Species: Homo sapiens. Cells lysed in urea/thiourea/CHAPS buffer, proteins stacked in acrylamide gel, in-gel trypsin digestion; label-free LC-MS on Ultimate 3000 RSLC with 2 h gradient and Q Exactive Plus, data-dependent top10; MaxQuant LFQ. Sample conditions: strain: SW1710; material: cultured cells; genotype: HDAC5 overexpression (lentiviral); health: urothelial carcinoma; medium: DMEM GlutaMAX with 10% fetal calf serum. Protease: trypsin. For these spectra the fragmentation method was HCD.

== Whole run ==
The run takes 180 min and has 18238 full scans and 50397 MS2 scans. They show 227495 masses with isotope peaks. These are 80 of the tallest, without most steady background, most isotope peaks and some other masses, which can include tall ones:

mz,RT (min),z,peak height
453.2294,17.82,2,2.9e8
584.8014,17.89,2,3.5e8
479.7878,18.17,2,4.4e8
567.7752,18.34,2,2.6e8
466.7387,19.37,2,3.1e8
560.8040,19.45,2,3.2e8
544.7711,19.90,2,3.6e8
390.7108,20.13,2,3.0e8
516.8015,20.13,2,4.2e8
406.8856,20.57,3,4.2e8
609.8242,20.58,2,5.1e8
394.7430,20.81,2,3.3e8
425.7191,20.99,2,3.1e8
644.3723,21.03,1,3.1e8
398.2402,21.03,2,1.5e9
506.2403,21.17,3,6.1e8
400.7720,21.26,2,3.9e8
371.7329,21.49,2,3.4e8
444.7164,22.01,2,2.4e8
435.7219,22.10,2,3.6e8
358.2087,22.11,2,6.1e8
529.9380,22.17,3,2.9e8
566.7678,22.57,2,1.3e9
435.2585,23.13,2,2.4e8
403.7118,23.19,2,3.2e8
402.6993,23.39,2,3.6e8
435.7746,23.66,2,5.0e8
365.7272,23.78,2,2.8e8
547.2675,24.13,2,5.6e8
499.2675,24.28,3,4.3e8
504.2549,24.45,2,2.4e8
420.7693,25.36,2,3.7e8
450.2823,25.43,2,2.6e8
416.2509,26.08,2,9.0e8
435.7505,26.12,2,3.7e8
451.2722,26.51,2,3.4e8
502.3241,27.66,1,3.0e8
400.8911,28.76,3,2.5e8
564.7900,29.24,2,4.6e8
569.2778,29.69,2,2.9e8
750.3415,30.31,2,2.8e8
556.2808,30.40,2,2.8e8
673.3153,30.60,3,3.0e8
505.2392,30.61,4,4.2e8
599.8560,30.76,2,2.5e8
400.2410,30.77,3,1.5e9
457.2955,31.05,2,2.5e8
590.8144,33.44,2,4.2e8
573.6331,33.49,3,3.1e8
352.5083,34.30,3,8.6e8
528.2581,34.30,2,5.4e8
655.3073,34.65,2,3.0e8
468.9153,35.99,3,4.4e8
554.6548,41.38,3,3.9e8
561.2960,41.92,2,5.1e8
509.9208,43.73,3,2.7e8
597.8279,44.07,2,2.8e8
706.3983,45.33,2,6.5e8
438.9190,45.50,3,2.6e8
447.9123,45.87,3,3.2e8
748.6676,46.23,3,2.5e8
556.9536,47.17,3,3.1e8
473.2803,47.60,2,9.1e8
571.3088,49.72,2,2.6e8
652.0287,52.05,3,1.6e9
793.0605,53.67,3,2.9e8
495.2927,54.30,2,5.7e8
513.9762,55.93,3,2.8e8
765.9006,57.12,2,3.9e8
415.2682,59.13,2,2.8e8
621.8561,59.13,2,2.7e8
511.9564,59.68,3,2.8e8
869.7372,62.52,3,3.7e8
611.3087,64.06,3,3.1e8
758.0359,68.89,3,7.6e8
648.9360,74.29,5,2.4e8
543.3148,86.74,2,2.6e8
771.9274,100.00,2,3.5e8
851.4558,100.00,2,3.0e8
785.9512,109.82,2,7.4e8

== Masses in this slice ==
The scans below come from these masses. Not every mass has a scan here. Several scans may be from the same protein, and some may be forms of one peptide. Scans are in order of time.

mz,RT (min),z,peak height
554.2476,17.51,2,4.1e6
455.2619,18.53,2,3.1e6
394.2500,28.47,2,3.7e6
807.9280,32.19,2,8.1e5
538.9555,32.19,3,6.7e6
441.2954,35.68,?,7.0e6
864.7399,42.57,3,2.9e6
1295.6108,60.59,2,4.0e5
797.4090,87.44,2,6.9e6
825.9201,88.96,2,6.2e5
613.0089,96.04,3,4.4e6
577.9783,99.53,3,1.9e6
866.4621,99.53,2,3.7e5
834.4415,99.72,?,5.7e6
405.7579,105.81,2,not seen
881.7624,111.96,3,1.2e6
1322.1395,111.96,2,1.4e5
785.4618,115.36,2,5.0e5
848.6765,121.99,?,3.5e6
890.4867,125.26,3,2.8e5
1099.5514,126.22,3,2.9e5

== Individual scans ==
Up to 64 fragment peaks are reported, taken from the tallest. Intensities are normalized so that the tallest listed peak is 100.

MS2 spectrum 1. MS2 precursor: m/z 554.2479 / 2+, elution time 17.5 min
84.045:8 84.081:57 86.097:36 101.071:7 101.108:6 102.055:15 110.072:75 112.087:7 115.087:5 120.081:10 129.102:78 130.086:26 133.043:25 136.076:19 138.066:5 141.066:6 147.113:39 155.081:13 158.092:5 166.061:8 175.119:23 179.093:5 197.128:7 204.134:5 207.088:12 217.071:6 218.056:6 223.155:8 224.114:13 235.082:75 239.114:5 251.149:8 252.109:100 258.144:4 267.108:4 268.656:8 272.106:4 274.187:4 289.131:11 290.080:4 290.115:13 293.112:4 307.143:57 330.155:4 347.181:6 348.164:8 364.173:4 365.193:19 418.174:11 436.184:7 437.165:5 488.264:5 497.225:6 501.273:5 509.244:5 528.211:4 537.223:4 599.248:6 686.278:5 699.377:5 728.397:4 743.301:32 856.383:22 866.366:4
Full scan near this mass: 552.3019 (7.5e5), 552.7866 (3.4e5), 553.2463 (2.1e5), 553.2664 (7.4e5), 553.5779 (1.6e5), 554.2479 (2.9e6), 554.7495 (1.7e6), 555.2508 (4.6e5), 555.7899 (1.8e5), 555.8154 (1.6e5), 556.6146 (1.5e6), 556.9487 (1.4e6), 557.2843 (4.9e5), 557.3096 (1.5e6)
Top candidate: NHLGSYEC(cam)K 0.99
Protein: Splicing factor 3A subunit 2 (SF3A2, Q15428)
What each peak is:
| m/z | ion |
|---|---|
| 84.045 | imm(E-H2O) |
| 84.081 | imm(K-NH3) |
| 86.097 | imm(L/I) |
| 101.108 | imm(K) |
| 102.055 | imm(E) |
| 110.072 | imm(H) |
| 129.102 | y1-H2O |
| 130.086 | y1-NH3 |
| 133.043 | imm(C(cam)) |
| 136.076 | imm(Y) |
| 147.113 | y1 |
| 223.155 | internal HL-CO |
| 224.114 | a2 |
| 235.082 | b2-NH3 |
| 251.149 | internal HL |
| 252.109 | b2 |
| 258.144 | internal LGS |
| 289.131 | y2-H2O |
| 290.080 | internal EC(cam) |
| 290.115 | y2-NH3 |
| 293.112 | internal YE |
| 307.143 | y2 |
| 347.181 | b3-H2O |
| 348.164 | b3-NH3 |
| 365.193 | b3 |
| 418.174 | y3-H2O |
| 436.184 | y3 |
| 437.165 | internal GSYE |
| 497.225 | y8^2+ |
| 509.244 | b5 |
| 599.248 | y4 |
| 686.278 | y5 |
| 743.301 | y6 |
| 856.383 | y7 |

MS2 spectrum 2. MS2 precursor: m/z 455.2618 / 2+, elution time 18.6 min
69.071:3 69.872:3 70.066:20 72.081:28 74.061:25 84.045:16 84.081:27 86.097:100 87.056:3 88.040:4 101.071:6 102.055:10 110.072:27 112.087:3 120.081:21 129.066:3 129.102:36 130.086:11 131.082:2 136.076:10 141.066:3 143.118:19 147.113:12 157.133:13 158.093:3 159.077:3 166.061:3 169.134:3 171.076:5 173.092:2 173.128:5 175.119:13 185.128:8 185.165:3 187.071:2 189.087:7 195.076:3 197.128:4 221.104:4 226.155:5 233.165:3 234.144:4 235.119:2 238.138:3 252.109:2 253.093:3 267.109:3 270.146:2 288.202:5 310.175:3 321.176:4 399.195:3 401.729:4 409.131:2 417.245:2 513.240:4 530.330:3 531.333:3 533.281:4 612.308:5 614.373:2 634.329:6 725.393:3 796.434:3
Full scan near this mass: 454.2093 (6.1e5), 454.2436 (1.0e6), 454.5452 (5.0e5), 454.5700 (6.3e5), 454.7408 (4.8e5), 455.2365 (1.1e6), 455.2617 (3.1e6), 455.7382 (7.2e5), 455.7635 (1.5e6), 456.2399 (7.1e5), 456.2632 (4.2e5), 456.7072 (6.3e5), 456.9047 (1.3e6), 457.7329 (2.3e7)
Top candidate: IAIVNHDK 0.99
Protein: ATP-binding cassette sub-family E member 1 (ABCE1, P61221)
What each peak is:
| m/z | ion |
|---|---|
| 72.081 | imm(V) |
| 84.081 | imm(K-NH3) |
| 86.097 | imm(L/I) |
| 87.056 | imm(N) |
| 88.040 | imm(D) |
| 110.072 | imm(H) |
| 129.102 | y1-H2O |
| 130.086 | y1-NH3 |
| 147.113 | y1 |
| 157.133 | a2 |
| 185.128 | b2 |
| 399.195 | y3 |
| 513.240 | y4 |
| 612.308 | y5 |
| 725.393 | y6 |
| 796.434 | y7 |

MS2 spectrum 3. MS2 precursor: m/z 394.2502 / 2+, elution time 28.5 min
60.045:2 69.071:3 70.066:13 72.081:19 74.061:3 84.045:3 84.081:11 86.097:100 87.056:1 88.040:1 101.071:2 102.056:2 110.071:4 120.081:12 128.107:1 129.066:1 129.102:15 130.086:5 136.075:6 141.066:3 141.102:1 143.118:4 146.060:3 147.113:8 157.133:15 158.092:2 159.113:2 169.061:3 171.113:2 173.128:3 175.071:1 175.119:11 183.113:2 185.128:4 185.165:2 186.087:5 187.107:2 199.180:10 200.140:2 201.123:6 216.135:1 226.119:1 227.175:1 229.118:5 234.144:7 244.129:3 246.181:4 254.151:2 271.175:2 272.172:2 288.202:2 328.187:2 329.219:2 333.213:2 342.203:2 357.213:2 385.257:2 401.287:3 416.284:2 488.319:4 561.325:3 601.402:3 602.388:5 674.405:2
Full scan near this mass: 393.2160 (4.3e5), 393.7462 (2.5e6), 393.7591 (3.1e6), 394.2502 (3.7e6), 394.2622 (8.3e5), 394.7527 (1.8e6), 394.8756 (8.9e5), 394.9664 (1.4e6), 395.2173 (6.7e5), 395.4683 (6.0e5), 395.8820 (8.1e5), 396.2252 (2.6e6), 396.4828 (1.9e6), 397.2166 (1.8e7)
Top candidate: IIDLVSK 0.99
Protein: Protein jagged-1 (JAG1, P78504)
What each peak is:
| m/z | ion |
|---|---|
| 60.045 | imm(S) |
| 72.081 | imm(V) |
| 84.081 | imm(K-NH3) |
| 86.097 | imm(L/I) |
| 88.040 | imm(D) |
| 129.102 | y1-H2O |
| 130.086 | y1-NH3 |
| 147.113 | y1 |
| 159.113 | internal VS-CO |
| 187.107 | internal VS |
| 199.180 | a2 |
| 201.123 | internal ID-CO |
| 216.135 | y2-H2O |
| 227.175 | b2 |
| 229.118 | internal ID |
| 234.144 | y2 |
| 328.187 | internal DLV |
| 333.213 | y3 |
| 342.203 | b3 |
| 561.325 | y5 |
| 674.405 | y6 |

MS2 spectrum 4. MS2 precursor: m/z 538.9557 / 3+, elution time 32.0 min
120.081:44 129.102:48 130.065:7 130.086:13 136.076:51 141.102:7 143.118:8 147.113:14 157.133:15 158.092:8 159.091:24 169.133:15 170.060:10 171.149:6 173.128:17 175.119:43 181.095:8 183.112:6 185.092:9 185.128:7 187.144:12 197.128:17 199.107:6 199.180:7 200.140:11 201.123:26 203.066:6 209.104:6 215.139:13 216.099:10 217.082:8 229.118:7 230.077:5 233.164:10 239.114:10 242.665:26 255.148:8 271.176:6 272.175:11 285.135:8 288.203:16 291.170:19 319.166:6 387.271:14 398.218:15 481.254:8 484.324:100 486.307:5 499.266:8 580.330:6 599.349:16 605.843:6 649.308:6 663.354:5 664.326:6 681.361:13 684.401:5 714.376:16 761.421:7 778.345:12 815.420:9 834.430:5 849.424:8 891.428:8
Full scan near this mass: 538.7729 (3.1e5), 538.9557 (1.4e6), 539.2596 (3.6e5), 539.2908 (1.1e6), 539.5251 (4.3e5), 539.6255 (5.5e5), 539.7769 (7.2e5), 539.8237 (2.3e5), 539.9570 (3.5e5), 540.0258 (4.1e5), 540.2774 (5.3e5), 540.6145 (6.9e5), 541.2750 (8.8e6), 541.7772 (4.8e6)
Top candidate: IFHTVTTTDDPVIR 0.99
Protein: Eukaryotic translation initiation factor 3 subunit D (EIF3D, O15371)
What each peak is:
| m/z | ion |
|---|---|
| 120.081 | imm(F) |
| 158.092 | y1-NH3 |
| 169.133 | internal PV-CO |
| 173.128 | internal TV-CO |
| 175.119 | y1 |
| 183.112 | internal TV-H2O |
| 197.128 | internal PV |
| 201.123 | internal TV |
| 217.082 | internal TD |
| 233.164 | a2 |
| 239.114 | internal HT |
| 242.665 | y4^2+ |
| 271.176 | y2-NH3 |
| 285.135 | internal FH |
| 288.203 | y2 |
| 291.170 | y5-H2O^2+ |
| 387.271 | y3 |
| 398.218 | b3 |
| 481.254 | b4-H2O |
| 484.324 | y4 |
| 499.266 | b4 |
| 599.349 | y5 |
| 664.326 | b12^2+ |
| 714.376 | y6 |
| 815.420 | y7 |

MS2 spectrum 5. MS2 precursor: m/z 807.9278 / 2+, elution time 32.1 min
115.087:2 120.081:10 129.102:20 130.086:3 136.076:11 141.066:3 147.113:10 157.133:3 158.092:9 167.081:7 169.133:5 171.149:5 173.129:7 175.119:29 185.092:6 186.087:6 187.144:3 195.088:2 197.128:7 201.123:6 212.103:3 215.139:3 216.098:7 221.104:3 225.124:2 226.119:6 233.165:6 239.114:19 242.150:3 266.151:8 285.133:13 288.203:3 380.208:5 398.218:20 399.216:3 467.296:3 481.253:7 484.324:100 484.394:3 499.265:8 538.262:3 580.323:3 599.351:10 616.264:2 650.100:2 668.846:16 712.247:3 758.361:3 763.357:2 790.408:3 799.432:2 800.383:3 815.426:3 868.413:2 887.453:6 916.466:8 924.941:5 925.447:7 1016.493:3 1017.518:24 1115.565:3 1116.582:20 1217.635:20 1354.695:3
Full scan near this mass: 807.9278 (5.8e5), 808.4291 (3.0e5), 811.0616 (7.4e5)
The same neutral mass as scan 4, at another charge and at about the same time. Recurring here: scan 4's b3, b4, y1, y2, y4, y5 and y7.
Top candidate: IFHTVTTTDDPVIR 0.99
Protein: Eukaryotic translation initiation factor 3 subunit D (EIF3D, O15371)
What each peak is:
| m/z | ion |
|---|---|
| 120.081 | imm(F) |
| 158.092 | y1-NH3 |
| 169.133 | internal PV-CO |
| 173.129 | internal TV-CO |
| 175.119 | y1 |
| 197.128 | internal PV |
| 201.123 | internal TV |
| 221.104 | internal HT-H2O |
| 233.165 | a2 |
| 239.114 | internal HT |
| 285.133 | internal FH |
| 288.203 | y2 |
| 380.208 | b3-H2O |
| 398.218 | b3 |
| 467.296 | y4-NH3 |
| 481.253 | b4-H2O |
| 484.324 | y4 |
| 499.265 | b4 |
| 580.323 | b5-H2O |
| 599.351 | y5 |
| 668.846 | y12-H2O^2+ |
| 815.426 | y7 |
| 916.466 | y8 |
| 1016.493 | b9 |
| 1017.518 | y9 |
| 1116.582 | y10 |
| 1217.635 | y11 |
| 1354.695 | y12 |

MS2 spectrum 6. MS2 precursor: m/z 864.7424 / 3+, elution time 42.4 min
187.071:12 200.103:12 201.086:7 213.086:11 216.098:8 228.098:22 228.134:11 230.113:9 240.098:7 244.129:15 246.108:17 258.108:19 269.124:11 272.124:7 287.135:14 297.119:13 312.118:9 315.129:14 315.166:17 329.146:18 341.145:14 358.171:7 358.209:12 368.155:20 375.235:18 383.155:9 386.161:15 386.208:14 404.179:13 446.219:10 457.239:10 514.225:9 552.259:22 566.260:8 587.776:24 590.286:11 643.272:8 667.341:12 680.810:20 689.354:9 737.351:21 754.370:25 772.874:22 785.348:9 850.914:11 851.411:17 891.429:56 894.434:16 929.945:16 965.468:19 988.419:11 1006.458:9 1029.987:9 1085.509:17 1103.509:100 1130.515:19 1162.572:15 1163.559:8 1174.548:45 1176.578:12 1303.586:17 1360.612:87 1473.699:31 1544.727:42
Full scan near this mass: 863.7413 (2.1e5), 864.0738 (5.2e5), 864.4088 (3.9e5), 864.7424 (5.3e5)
Top candidate: QQQEDMTILLSEVSAAC(cam)LHC(cam)EK picked at isotope +2 0.20 / Q(deam)QQEDMTILLSEVSAAC(cam)LHC(cam)EK picked at isotope +1 0.05
The extra dalton could be deamidation or an isotope peak.
Protein: E3 ubiquitin-protein ligase TRIM23 (TRIM23, P36406), if the peptide is right
What each peak is under the best match:
| m/z | ion |
|---|---|
| 230.113 | internal SAA |
| 240.098 | b2-NH3 |
| 368.155 | b3-NH3 |
| 514.225 | b4 |
| 587.776 | y10^2+ |
| 988.419 | y8 |
| 1029.987 | y18-H2O^2+ |
| 1103.509 | y19^2+ |
| 1174.548 | y10 |
| 1303.586 | y11 |

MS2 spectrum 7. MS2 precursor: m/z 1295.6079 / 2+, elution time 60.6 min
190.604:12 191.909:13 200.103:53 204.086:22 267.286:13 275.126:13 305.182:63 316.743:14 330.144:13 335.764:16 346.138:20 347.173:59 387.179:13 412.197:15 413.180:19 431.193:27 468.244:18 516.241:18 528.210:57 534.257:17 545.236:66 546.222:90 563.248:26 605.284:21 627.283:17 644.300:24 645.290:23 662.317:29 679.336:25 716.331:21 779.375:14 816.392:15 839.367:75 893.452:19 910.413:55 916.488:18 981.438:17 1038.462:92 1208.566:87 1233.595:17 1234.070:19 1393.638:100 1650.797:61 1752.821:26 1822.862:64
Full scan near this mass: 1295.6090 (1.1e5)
Top candidate: DFQHRPGGKTGSGGVASSSESNRDR picked at isotope +1 0.25 / DFQHRPGGKTGSGGVASSSESN(deam)RDR 0.05
The extra dalton could be deamidation or an isotope peak.
Protein: Splicing factor 3A subunit 2 (SF3A2, Q15428), if the peptide is right
What each peak is under the best match:
| m/z | ion |
|---|---|
| 528.210 | b4 |

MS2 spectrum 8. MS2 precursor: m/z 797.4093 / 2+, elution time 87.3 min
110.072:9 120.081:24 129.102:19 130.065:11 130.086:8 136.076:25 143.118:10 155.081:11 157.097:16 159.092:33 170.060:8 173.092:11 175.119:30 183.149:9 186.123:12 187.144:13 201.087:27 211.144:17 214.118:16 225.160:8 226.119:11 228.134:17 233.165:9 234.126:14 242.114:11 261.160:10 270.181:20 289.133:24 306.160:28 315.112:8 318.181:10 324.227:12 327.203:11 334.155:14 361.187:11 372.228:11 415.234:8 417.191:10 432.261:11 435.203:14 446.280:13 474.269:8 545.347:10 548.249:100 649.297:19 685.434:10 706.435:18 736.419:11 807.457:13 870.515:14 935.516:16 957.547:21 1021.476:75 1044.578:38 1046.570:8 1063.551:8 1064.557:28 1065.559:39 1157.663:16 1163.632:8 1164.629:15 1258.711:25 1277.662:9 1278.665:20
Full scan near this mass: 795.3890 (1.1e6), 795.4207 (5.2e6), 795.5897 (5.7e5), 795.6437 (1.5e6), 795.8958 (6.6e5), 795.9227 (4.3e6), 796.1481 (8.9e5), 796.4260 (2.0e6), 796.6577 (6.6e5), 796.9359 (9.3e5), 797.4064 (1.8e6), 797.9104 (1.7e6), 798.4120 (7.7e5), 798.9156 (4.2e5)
Top candidate: GVLFGVPGAFTPGC(cam)SK 0.90
Protein: Peroxiredoxin-5, mitochondrial (PRDX5, P30044)
What each peak is:
| m/z | ion |
|---|---|
| 120.081 | imm(F) |
| 129.102 | a2 |
| 130.086 | y1-NH3 |
| 157.097 | b2 |
| 226.119 | internal PGA |
| 270.181 | b3 |
| 315.112 | internal PGC(cam) |
| 318.181 | internal LFG |
| 474.269 | b5 |
| 548.249 | y5 |
| 649.297 | y6 |
| 1021.476 | y10 |
| 1046.570 | b11 |

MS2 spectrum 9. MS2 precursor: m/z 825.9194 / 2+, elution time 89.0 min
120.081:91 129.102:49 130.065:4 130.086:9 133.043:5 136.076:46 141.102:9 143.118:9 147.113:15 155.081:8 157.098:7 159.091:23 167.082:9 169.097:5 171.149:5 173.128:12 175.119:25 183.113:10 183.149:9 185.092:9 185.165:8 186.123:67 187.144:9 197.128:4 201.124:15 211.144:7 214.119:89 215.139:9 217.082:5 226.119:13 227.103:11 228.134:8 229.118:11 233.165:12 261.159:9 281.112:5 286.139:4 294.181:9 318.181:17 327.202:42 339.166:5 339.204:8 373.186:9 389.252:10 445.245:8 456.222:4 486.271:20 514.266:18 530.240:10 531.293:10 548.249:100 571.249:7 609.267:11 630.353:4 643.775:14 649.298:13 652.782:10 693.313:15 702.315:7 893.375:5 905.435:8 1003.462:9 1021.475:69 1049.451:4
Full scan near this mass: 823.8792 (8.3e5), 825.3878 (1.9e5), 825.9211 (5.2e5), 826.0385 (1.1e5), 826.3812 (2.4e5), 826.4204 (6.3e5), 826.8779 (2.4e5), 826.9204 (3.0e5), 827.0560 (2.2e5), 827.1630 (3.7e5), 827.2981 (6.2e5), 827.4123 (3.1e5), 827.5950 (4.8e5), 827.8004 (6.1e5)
Top candidate: (cam)-GVLFGVPGAFTPGC(cam)SK 0.35
Protein: Peroxiredoxin-5, mitochondrial (PRDX5, P30044), if the peptide is right
What each peak is:
| m/z | ion |
|---|---|
| 120.081 | imm(F) |
| 129.102 | y1-H2O |
| 130.086 | y1-NH3 |
| 133.043 | imm(C(cam)) |
| 147.113 | y1 |
| 155.081 | internal PG |
| 157.098 | internal GV |
| 186.123 | a2 |
| 197.128 | internal VP |
| 214.119 | b2 |
| 226.119 | internal PGA |
| 233.165 | internal LF-CO |
| 261.159 | internal LF |
| 318.181 | internal LFG |
| 327.202 | b3 |
| 373.186 | internal PGAF |
| 530.240 | y5-H2O |
| 531.293 | b5 |
| 548.249 | y5 |
| 649.298 | y6 |
| 1003.462 | y10-H2O |
| 1021.475 | y10 |

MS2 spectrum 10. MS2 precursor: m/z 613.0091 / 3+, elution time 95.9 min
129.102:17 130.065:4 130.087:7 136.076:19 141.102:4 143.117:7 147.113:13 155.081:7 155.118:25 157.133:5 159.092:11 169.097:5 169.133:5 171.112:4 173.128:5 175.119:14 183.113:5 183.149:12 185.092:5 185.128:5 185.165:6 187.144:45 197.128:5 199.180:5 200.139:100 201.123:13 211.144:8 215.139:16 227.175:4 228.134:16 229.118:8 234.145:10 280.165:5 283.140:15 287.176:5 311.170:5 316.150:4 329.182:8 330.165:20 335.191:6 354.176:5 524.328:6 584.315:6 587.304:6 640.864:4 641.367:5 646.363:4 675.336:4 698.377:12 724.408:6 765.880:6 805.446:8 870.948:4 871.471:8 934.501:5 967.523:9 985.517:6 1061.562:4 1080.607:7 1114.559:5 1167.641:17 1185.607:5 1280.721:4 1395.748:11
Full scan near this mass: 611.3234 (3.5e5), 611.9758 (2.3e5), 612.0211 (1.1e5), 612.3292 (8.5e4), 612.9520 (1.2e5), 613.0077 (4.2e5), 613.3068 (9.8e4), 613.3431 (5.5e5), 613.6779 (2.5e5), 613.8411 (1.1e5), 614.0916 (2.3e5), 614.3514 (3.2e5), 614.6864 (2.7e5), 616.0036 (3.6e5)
Top candidate: QVNGM(ox)FPRLNPILPPK 0.35
Protein: Transcriptional activator GLI3 (GLI3, P10071), if the peptide is right
What each peak is:
| m/z | ion |
|---|---|
| 129.102 | y1-H2O |
| 130.087 | y1-NH3 |
| 147.113 | y1 |
| 171.112 | y3^2+ |
| 200.139 | a2 |
| 228.134 | b2 |
| 805.446 | y14^2+ |

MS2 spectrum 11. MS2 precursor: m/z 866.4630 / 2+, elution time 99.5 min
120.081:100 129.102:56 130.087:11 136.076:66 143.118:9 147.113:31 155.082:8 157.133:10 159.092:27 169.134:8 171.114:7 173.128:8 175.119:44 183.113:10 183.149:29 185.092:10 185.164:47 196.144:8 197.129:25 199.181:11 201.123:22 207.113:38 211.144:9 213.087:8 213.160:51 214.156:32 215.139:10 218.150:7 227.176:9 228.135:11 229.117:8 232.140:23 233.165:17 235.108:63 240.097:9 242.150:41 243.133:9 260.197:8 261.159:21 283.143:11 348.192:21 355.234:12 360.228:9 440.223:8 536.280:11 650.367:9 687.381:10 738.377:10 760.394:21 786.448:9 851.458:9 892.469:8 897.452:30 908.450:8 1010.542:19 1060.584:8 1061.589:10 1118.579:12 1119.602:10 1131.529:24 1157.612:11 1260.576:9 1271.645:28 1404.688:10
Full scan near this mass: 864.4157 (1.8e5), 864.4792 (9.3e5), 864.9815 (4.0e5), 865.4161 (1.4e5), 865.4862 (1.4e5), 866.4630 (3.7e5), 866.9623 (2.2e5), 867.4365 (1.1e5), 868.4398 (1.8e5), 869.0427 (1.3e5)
Top candidate: SFLINFIHTLENQR 0.99
Protein: Plexin-B2 (PLXNB2, O15031)
What each peak is:
| m/z | ion |
|---|---|
| 120.081 | imm(F) |
| 175.119 | y1 |
| 207.113 | a2 |
| 235.108 | b2 |
| 348.192 | b3 |
| 440.223 | y7-H2O^2+ |
| 760.394 | y6 |
| 897.452 | y7 |
| 1010.542 | y8 |
| 1157.612 | y9 |
| 1271.645 | y10 |

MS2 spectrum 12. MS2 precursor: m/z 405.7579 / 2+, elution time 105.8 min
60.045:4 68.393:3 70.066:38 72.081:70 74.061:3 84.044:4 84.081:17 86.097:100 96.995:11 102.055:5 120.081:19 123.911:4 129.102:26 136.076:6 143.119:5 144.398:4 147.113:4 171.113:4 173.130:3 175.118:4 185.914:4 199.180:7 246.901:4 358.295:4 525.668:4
Top candidate: KIPPDLK 0.60
Protein: Rho GTPase-activating protein 21 (ARHGAP21, Q5T5U3), if the peptide is right
What each peak is:
| m/z | ion |
|---|---|
| 70.066 | imm(P) |
| 84.081 | imm(K-NH3) |
| 86.097 | imm(L/I) |
| 129.102 | y1-H2O |
| 147.113 | y1 |

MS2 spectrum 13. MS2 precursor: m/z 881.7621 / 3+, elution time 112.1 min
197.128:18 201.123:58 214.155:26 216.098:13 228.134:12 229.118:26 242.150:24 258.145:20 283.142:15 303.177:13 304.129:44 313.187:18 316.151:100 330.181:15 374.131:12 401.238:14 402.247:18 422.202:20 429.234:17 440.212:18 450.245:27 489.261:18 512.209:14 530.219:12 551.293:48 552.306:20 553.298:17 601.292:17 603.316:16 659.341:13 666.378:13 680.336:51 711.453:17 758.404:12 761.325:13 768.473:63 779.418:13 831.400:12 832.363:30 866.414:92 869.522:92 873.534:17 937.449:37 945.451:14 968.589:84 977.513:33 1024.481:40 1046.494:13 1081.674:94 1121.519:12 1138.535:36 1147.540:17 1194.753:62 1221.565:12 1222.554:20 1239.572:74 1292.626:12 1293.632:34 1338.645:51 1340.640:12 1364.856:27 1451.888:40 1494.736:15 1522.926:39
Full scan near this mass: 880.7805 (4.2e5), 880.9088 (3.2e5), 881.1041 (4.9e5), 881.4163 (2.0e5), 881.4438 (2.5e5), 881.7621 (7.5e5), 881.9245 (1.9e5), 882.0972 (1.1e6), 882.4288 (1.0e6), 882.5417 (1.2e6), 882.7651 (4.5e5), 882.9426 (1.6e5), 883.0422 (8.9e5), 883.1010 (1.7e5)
Top candidate: SLDIFTVGGSGDGVVTNSAWETFQR 0.99
Protein: Laminin subunit beta-1 (LAMB1, P07942)
What each peak is:
| m/z | ion |
|---|---|
| 201.123 | b2 |
| 258.145 | internal TVG |
| 303.177 | y2 |
| 316.151 | b3 |
| 401.238 | a4 |
| 429.234 | b4 |
| 450.245 | y3 |
| 551.293 | y4 |
| 659.341 | b6-H2O |
| 680.336 | y5 |
| 758.404 | b7-H2O |
| 866.414 | y6 |
| 937.449 | y7 |
| 1024.481 | y8 |
| 1138.535 | y9 |
| 1221.565 | y10-H2O |
| 1222.554 | y10-NH3 |
| 1239.572 | y10 |
| 1338.645 | y11 |
| 1494.736 | y13 |

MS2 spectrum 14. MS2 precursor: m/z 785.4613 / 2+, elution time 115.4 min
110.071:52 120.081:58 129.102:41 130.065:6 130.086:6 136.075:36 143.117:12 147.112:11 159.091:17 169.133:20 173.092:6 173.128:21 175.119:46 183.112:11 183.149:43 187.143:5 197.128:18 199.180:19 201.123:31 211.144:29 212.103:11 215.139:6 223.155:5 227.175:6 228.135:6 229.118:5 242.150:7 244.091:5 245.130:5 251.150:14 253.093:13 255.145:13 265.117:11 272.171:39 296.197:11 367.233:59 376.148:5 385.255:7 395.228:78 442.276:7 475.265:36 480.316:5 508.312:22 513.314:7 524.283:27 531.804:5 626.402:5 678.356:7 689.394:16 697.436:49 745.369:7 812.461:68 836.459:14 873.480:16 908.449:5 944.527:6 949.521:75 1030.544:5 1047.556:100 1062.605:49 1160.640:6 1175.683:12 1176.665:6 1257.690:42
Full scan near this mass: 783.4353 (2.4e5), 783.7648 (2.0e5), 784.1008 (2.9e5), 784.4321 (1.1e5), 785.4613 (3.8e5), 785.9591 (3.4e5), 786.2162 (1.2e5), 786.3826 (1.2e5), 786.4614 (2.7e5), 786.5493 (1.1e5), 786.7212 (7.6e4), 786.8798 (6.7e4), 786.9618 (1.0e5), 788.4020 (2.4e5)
Top candidate: (pyro)-QLGLLLHDAIQIPR 0.99
Protein: Utrophin (UTRN, P46939)
What each peak is:
| m/z | ion |
|---|---|
| 110.071 | imm(H) |
| 175.119 | y1 |
| 183.149 | internal IP-CO |
| 197.128 | a2 |
| 199.180 | internal LL-CO |
| 211.144 | internal IP |
| 223.155 | internal LH-CO |
| 227.175 | internal LL |
| 242.150 | internal IQ |
| 251.150 | internal LH |
| 253.093 | internal HD |
| 255.145 | y2-NH3 |
| 265.117 | b3-NH3 |
| 272.171 | y2 |
| 367.233 | a4 |
| 385.255 | y3 |
| 395.228 | b4 |
| 475.265 | y8^2+ |
| 480.316 | a5 |
| 508.312 | b5 |
| 513.314 | y4 |
| 531.804 | y9^2+ |
| 626.402 | y5 |
| 689.394 | b13-H2O^2+ |
| 697.436 | y6 |
| 812.461 | y7 |
| 873.480 | b8 |
| 944.527 | b9 |
| 949.521 | y8 |
| 1062.605 | y9 |
| 1175.683 | y10 |

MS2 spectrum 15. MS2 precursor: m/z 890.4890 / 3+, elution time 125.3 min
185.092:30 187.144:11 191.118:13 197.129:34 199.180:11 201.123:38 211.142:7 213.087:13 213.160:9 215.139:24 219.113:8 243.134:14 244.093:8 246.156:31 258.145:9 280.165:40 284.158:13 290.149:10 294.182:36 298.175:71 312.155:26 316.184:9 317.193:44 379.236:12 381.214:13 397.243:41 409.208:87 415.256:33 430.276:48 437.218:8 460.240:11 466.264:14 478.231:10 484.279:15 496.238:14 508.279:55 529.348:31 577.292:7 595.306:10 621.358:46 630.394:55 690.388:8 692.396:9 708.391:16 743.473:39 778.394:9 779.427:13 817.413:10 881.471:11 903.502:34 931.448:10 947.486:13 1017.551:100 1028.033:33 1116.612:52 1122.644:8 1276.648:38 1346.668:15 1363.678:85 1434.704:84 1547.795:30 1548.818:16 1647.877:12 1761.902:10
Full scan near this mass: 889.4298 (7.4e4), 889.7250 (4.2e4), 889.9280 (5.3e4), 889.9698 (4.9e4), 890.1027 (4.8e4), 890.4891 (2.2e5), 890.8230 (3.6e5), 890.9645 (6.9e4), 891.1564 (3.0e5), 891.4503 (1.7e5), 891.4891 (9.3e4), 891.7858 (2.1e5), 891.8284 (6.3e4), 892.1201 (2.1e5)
Top candidate: LTTVISPPVDVIASC(cam)VNC(cam)LTVLAAR 0.99
Protein: Nucleoporin NUP188 (NUP188, Q5SRE5)
What each peak is:
| m/z | ion |
|---|---|
| 185.092 | internal SP |
| 187.144 | a2 |
| 197.129 | b2-H2O |
| 201.123 | internal TV |
| 213.160 | internal VI |
| 215.139 | b2 |
| 246.156 | y2 |
| 294.182 | internal PPV |
| 298.175 | b3-H2O |
| 312.155 | internal PVD |
| 316.184 | b3 |
| 317.193 | y3 |
| 381.214 | internal SPPV |
| 397.243 | b4-H2O |
| 409.208 | internal PPVD |
| 415.256 | b4 |
| 430.276 | y4 |
| 508.279 | internal PPVDV |
| 529.348 | y5 |
| 621.358 | internal PPVDVI |
| 630.394 | y6 |
| 743.473 | y7 |
| 903.502 | y8 |
| 1017.551 | y9 |
| 1028.033 | y19^2+ |
| 1116.612 | y10 |
| 1122.644 | b11 |
| 1276.648 | y11 |
| 1346.668 | y12-NH3 |
| 1363.678 | y12 |
| 1434.704 | y13 |
| 1547.795 | y14 |
| 1761.902 | y16 |

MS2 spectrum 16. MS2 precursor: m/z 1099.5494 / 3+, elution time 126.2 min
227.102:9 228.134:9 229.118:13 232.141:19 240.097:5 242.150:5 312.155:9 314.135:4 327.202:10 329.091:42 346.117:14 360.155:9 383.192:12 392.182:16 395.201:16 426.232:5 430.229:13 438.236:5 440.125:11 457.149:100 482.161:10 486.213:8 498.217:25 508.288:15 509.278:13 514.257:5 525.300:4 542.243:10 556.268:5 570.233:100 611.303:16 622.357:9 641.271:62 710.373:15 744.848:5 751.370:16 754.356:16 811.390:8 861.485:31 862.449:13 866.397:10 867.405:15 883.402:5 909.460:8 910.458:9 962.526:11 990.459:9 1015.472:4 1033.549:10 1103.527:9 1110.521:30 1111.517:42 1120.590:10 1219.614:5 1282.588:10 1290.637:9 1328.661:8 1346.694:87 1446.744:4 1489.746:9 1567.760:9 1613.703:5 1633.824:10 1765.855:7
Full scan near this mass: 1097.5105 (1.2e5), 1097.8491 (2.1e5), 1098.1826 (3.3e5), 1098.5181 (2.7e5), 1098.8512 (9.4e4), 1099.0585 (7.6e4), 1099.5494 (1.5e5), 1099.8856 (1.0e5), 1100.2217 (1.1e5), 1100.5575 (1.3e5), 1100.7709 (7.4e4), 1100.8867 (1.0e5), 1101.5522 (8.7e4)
Top candidate: unassigned

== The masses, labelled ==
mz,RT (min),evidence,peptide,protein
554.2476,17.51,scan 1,NHLGSYEC(cam)K,SF3A2
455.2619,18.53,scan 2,IAIVNHDK,ABCE1
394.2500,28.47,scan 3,IIDLVSK,JAG1
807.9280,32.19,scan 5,IFHTVTTTDDPVIR,EIF3D
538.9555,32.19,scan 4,IFHTVTTTDDPVIR,EIF3D
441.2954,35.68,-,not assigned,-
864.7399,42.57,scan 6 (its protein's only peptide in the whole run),QQQEDMTILLSEVSAAC(cam)LHC(cam)EK picked at isotope +2 (only a guess),"TRIM23, if the peptide is right (rests on one peptide)"
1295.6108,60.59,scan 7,DFQHRPGGKTGSGGVASSSESNRDR picked at isotope +1 (only a guess),"SF3A2, if the peptide is right"
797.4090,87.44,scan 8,GVLFGVPGAFTPGC(cam)SK,PRDX5
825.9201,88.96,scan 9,(cam)-GVLFGVPGAFTPGC(cam)SK (only a guess),"PRDX5, if the peptide is right"
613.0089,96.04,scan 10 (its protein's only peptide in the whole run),QVNGM(ox)FPRLNPILPPK (only a guess),"GLI3, if the peptide is right (rests on one peptide)"
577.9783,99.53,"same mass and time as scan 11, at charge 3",SFLINFIHTLENQR,PLXNB2
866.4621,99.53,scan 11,SFLINFIHTLENQR,PLXNB2
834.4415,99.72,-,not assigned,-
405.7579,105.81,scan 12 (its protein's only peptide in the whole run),KIPPDLK (uncertain),"ARHGAP21, if the peptide is right (rests on one peptide)"
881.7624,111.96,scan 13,SLDIFTVGGSGDGVVTNSAWETFQR,LAMB1
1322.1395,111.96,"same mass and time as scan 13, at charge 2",SLDIFTVGGSGDGVVTNSAWETFQR,LAMB1
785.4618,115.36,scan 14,(pyro)-QLGLLLHDAIQIPR,UTRN
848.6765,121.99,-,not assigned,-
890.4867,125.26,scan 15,LTTVISPPVDVIASC(cam)VNC(cam)LTVLAAR,NUP188
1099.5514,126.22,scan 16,not assigned,-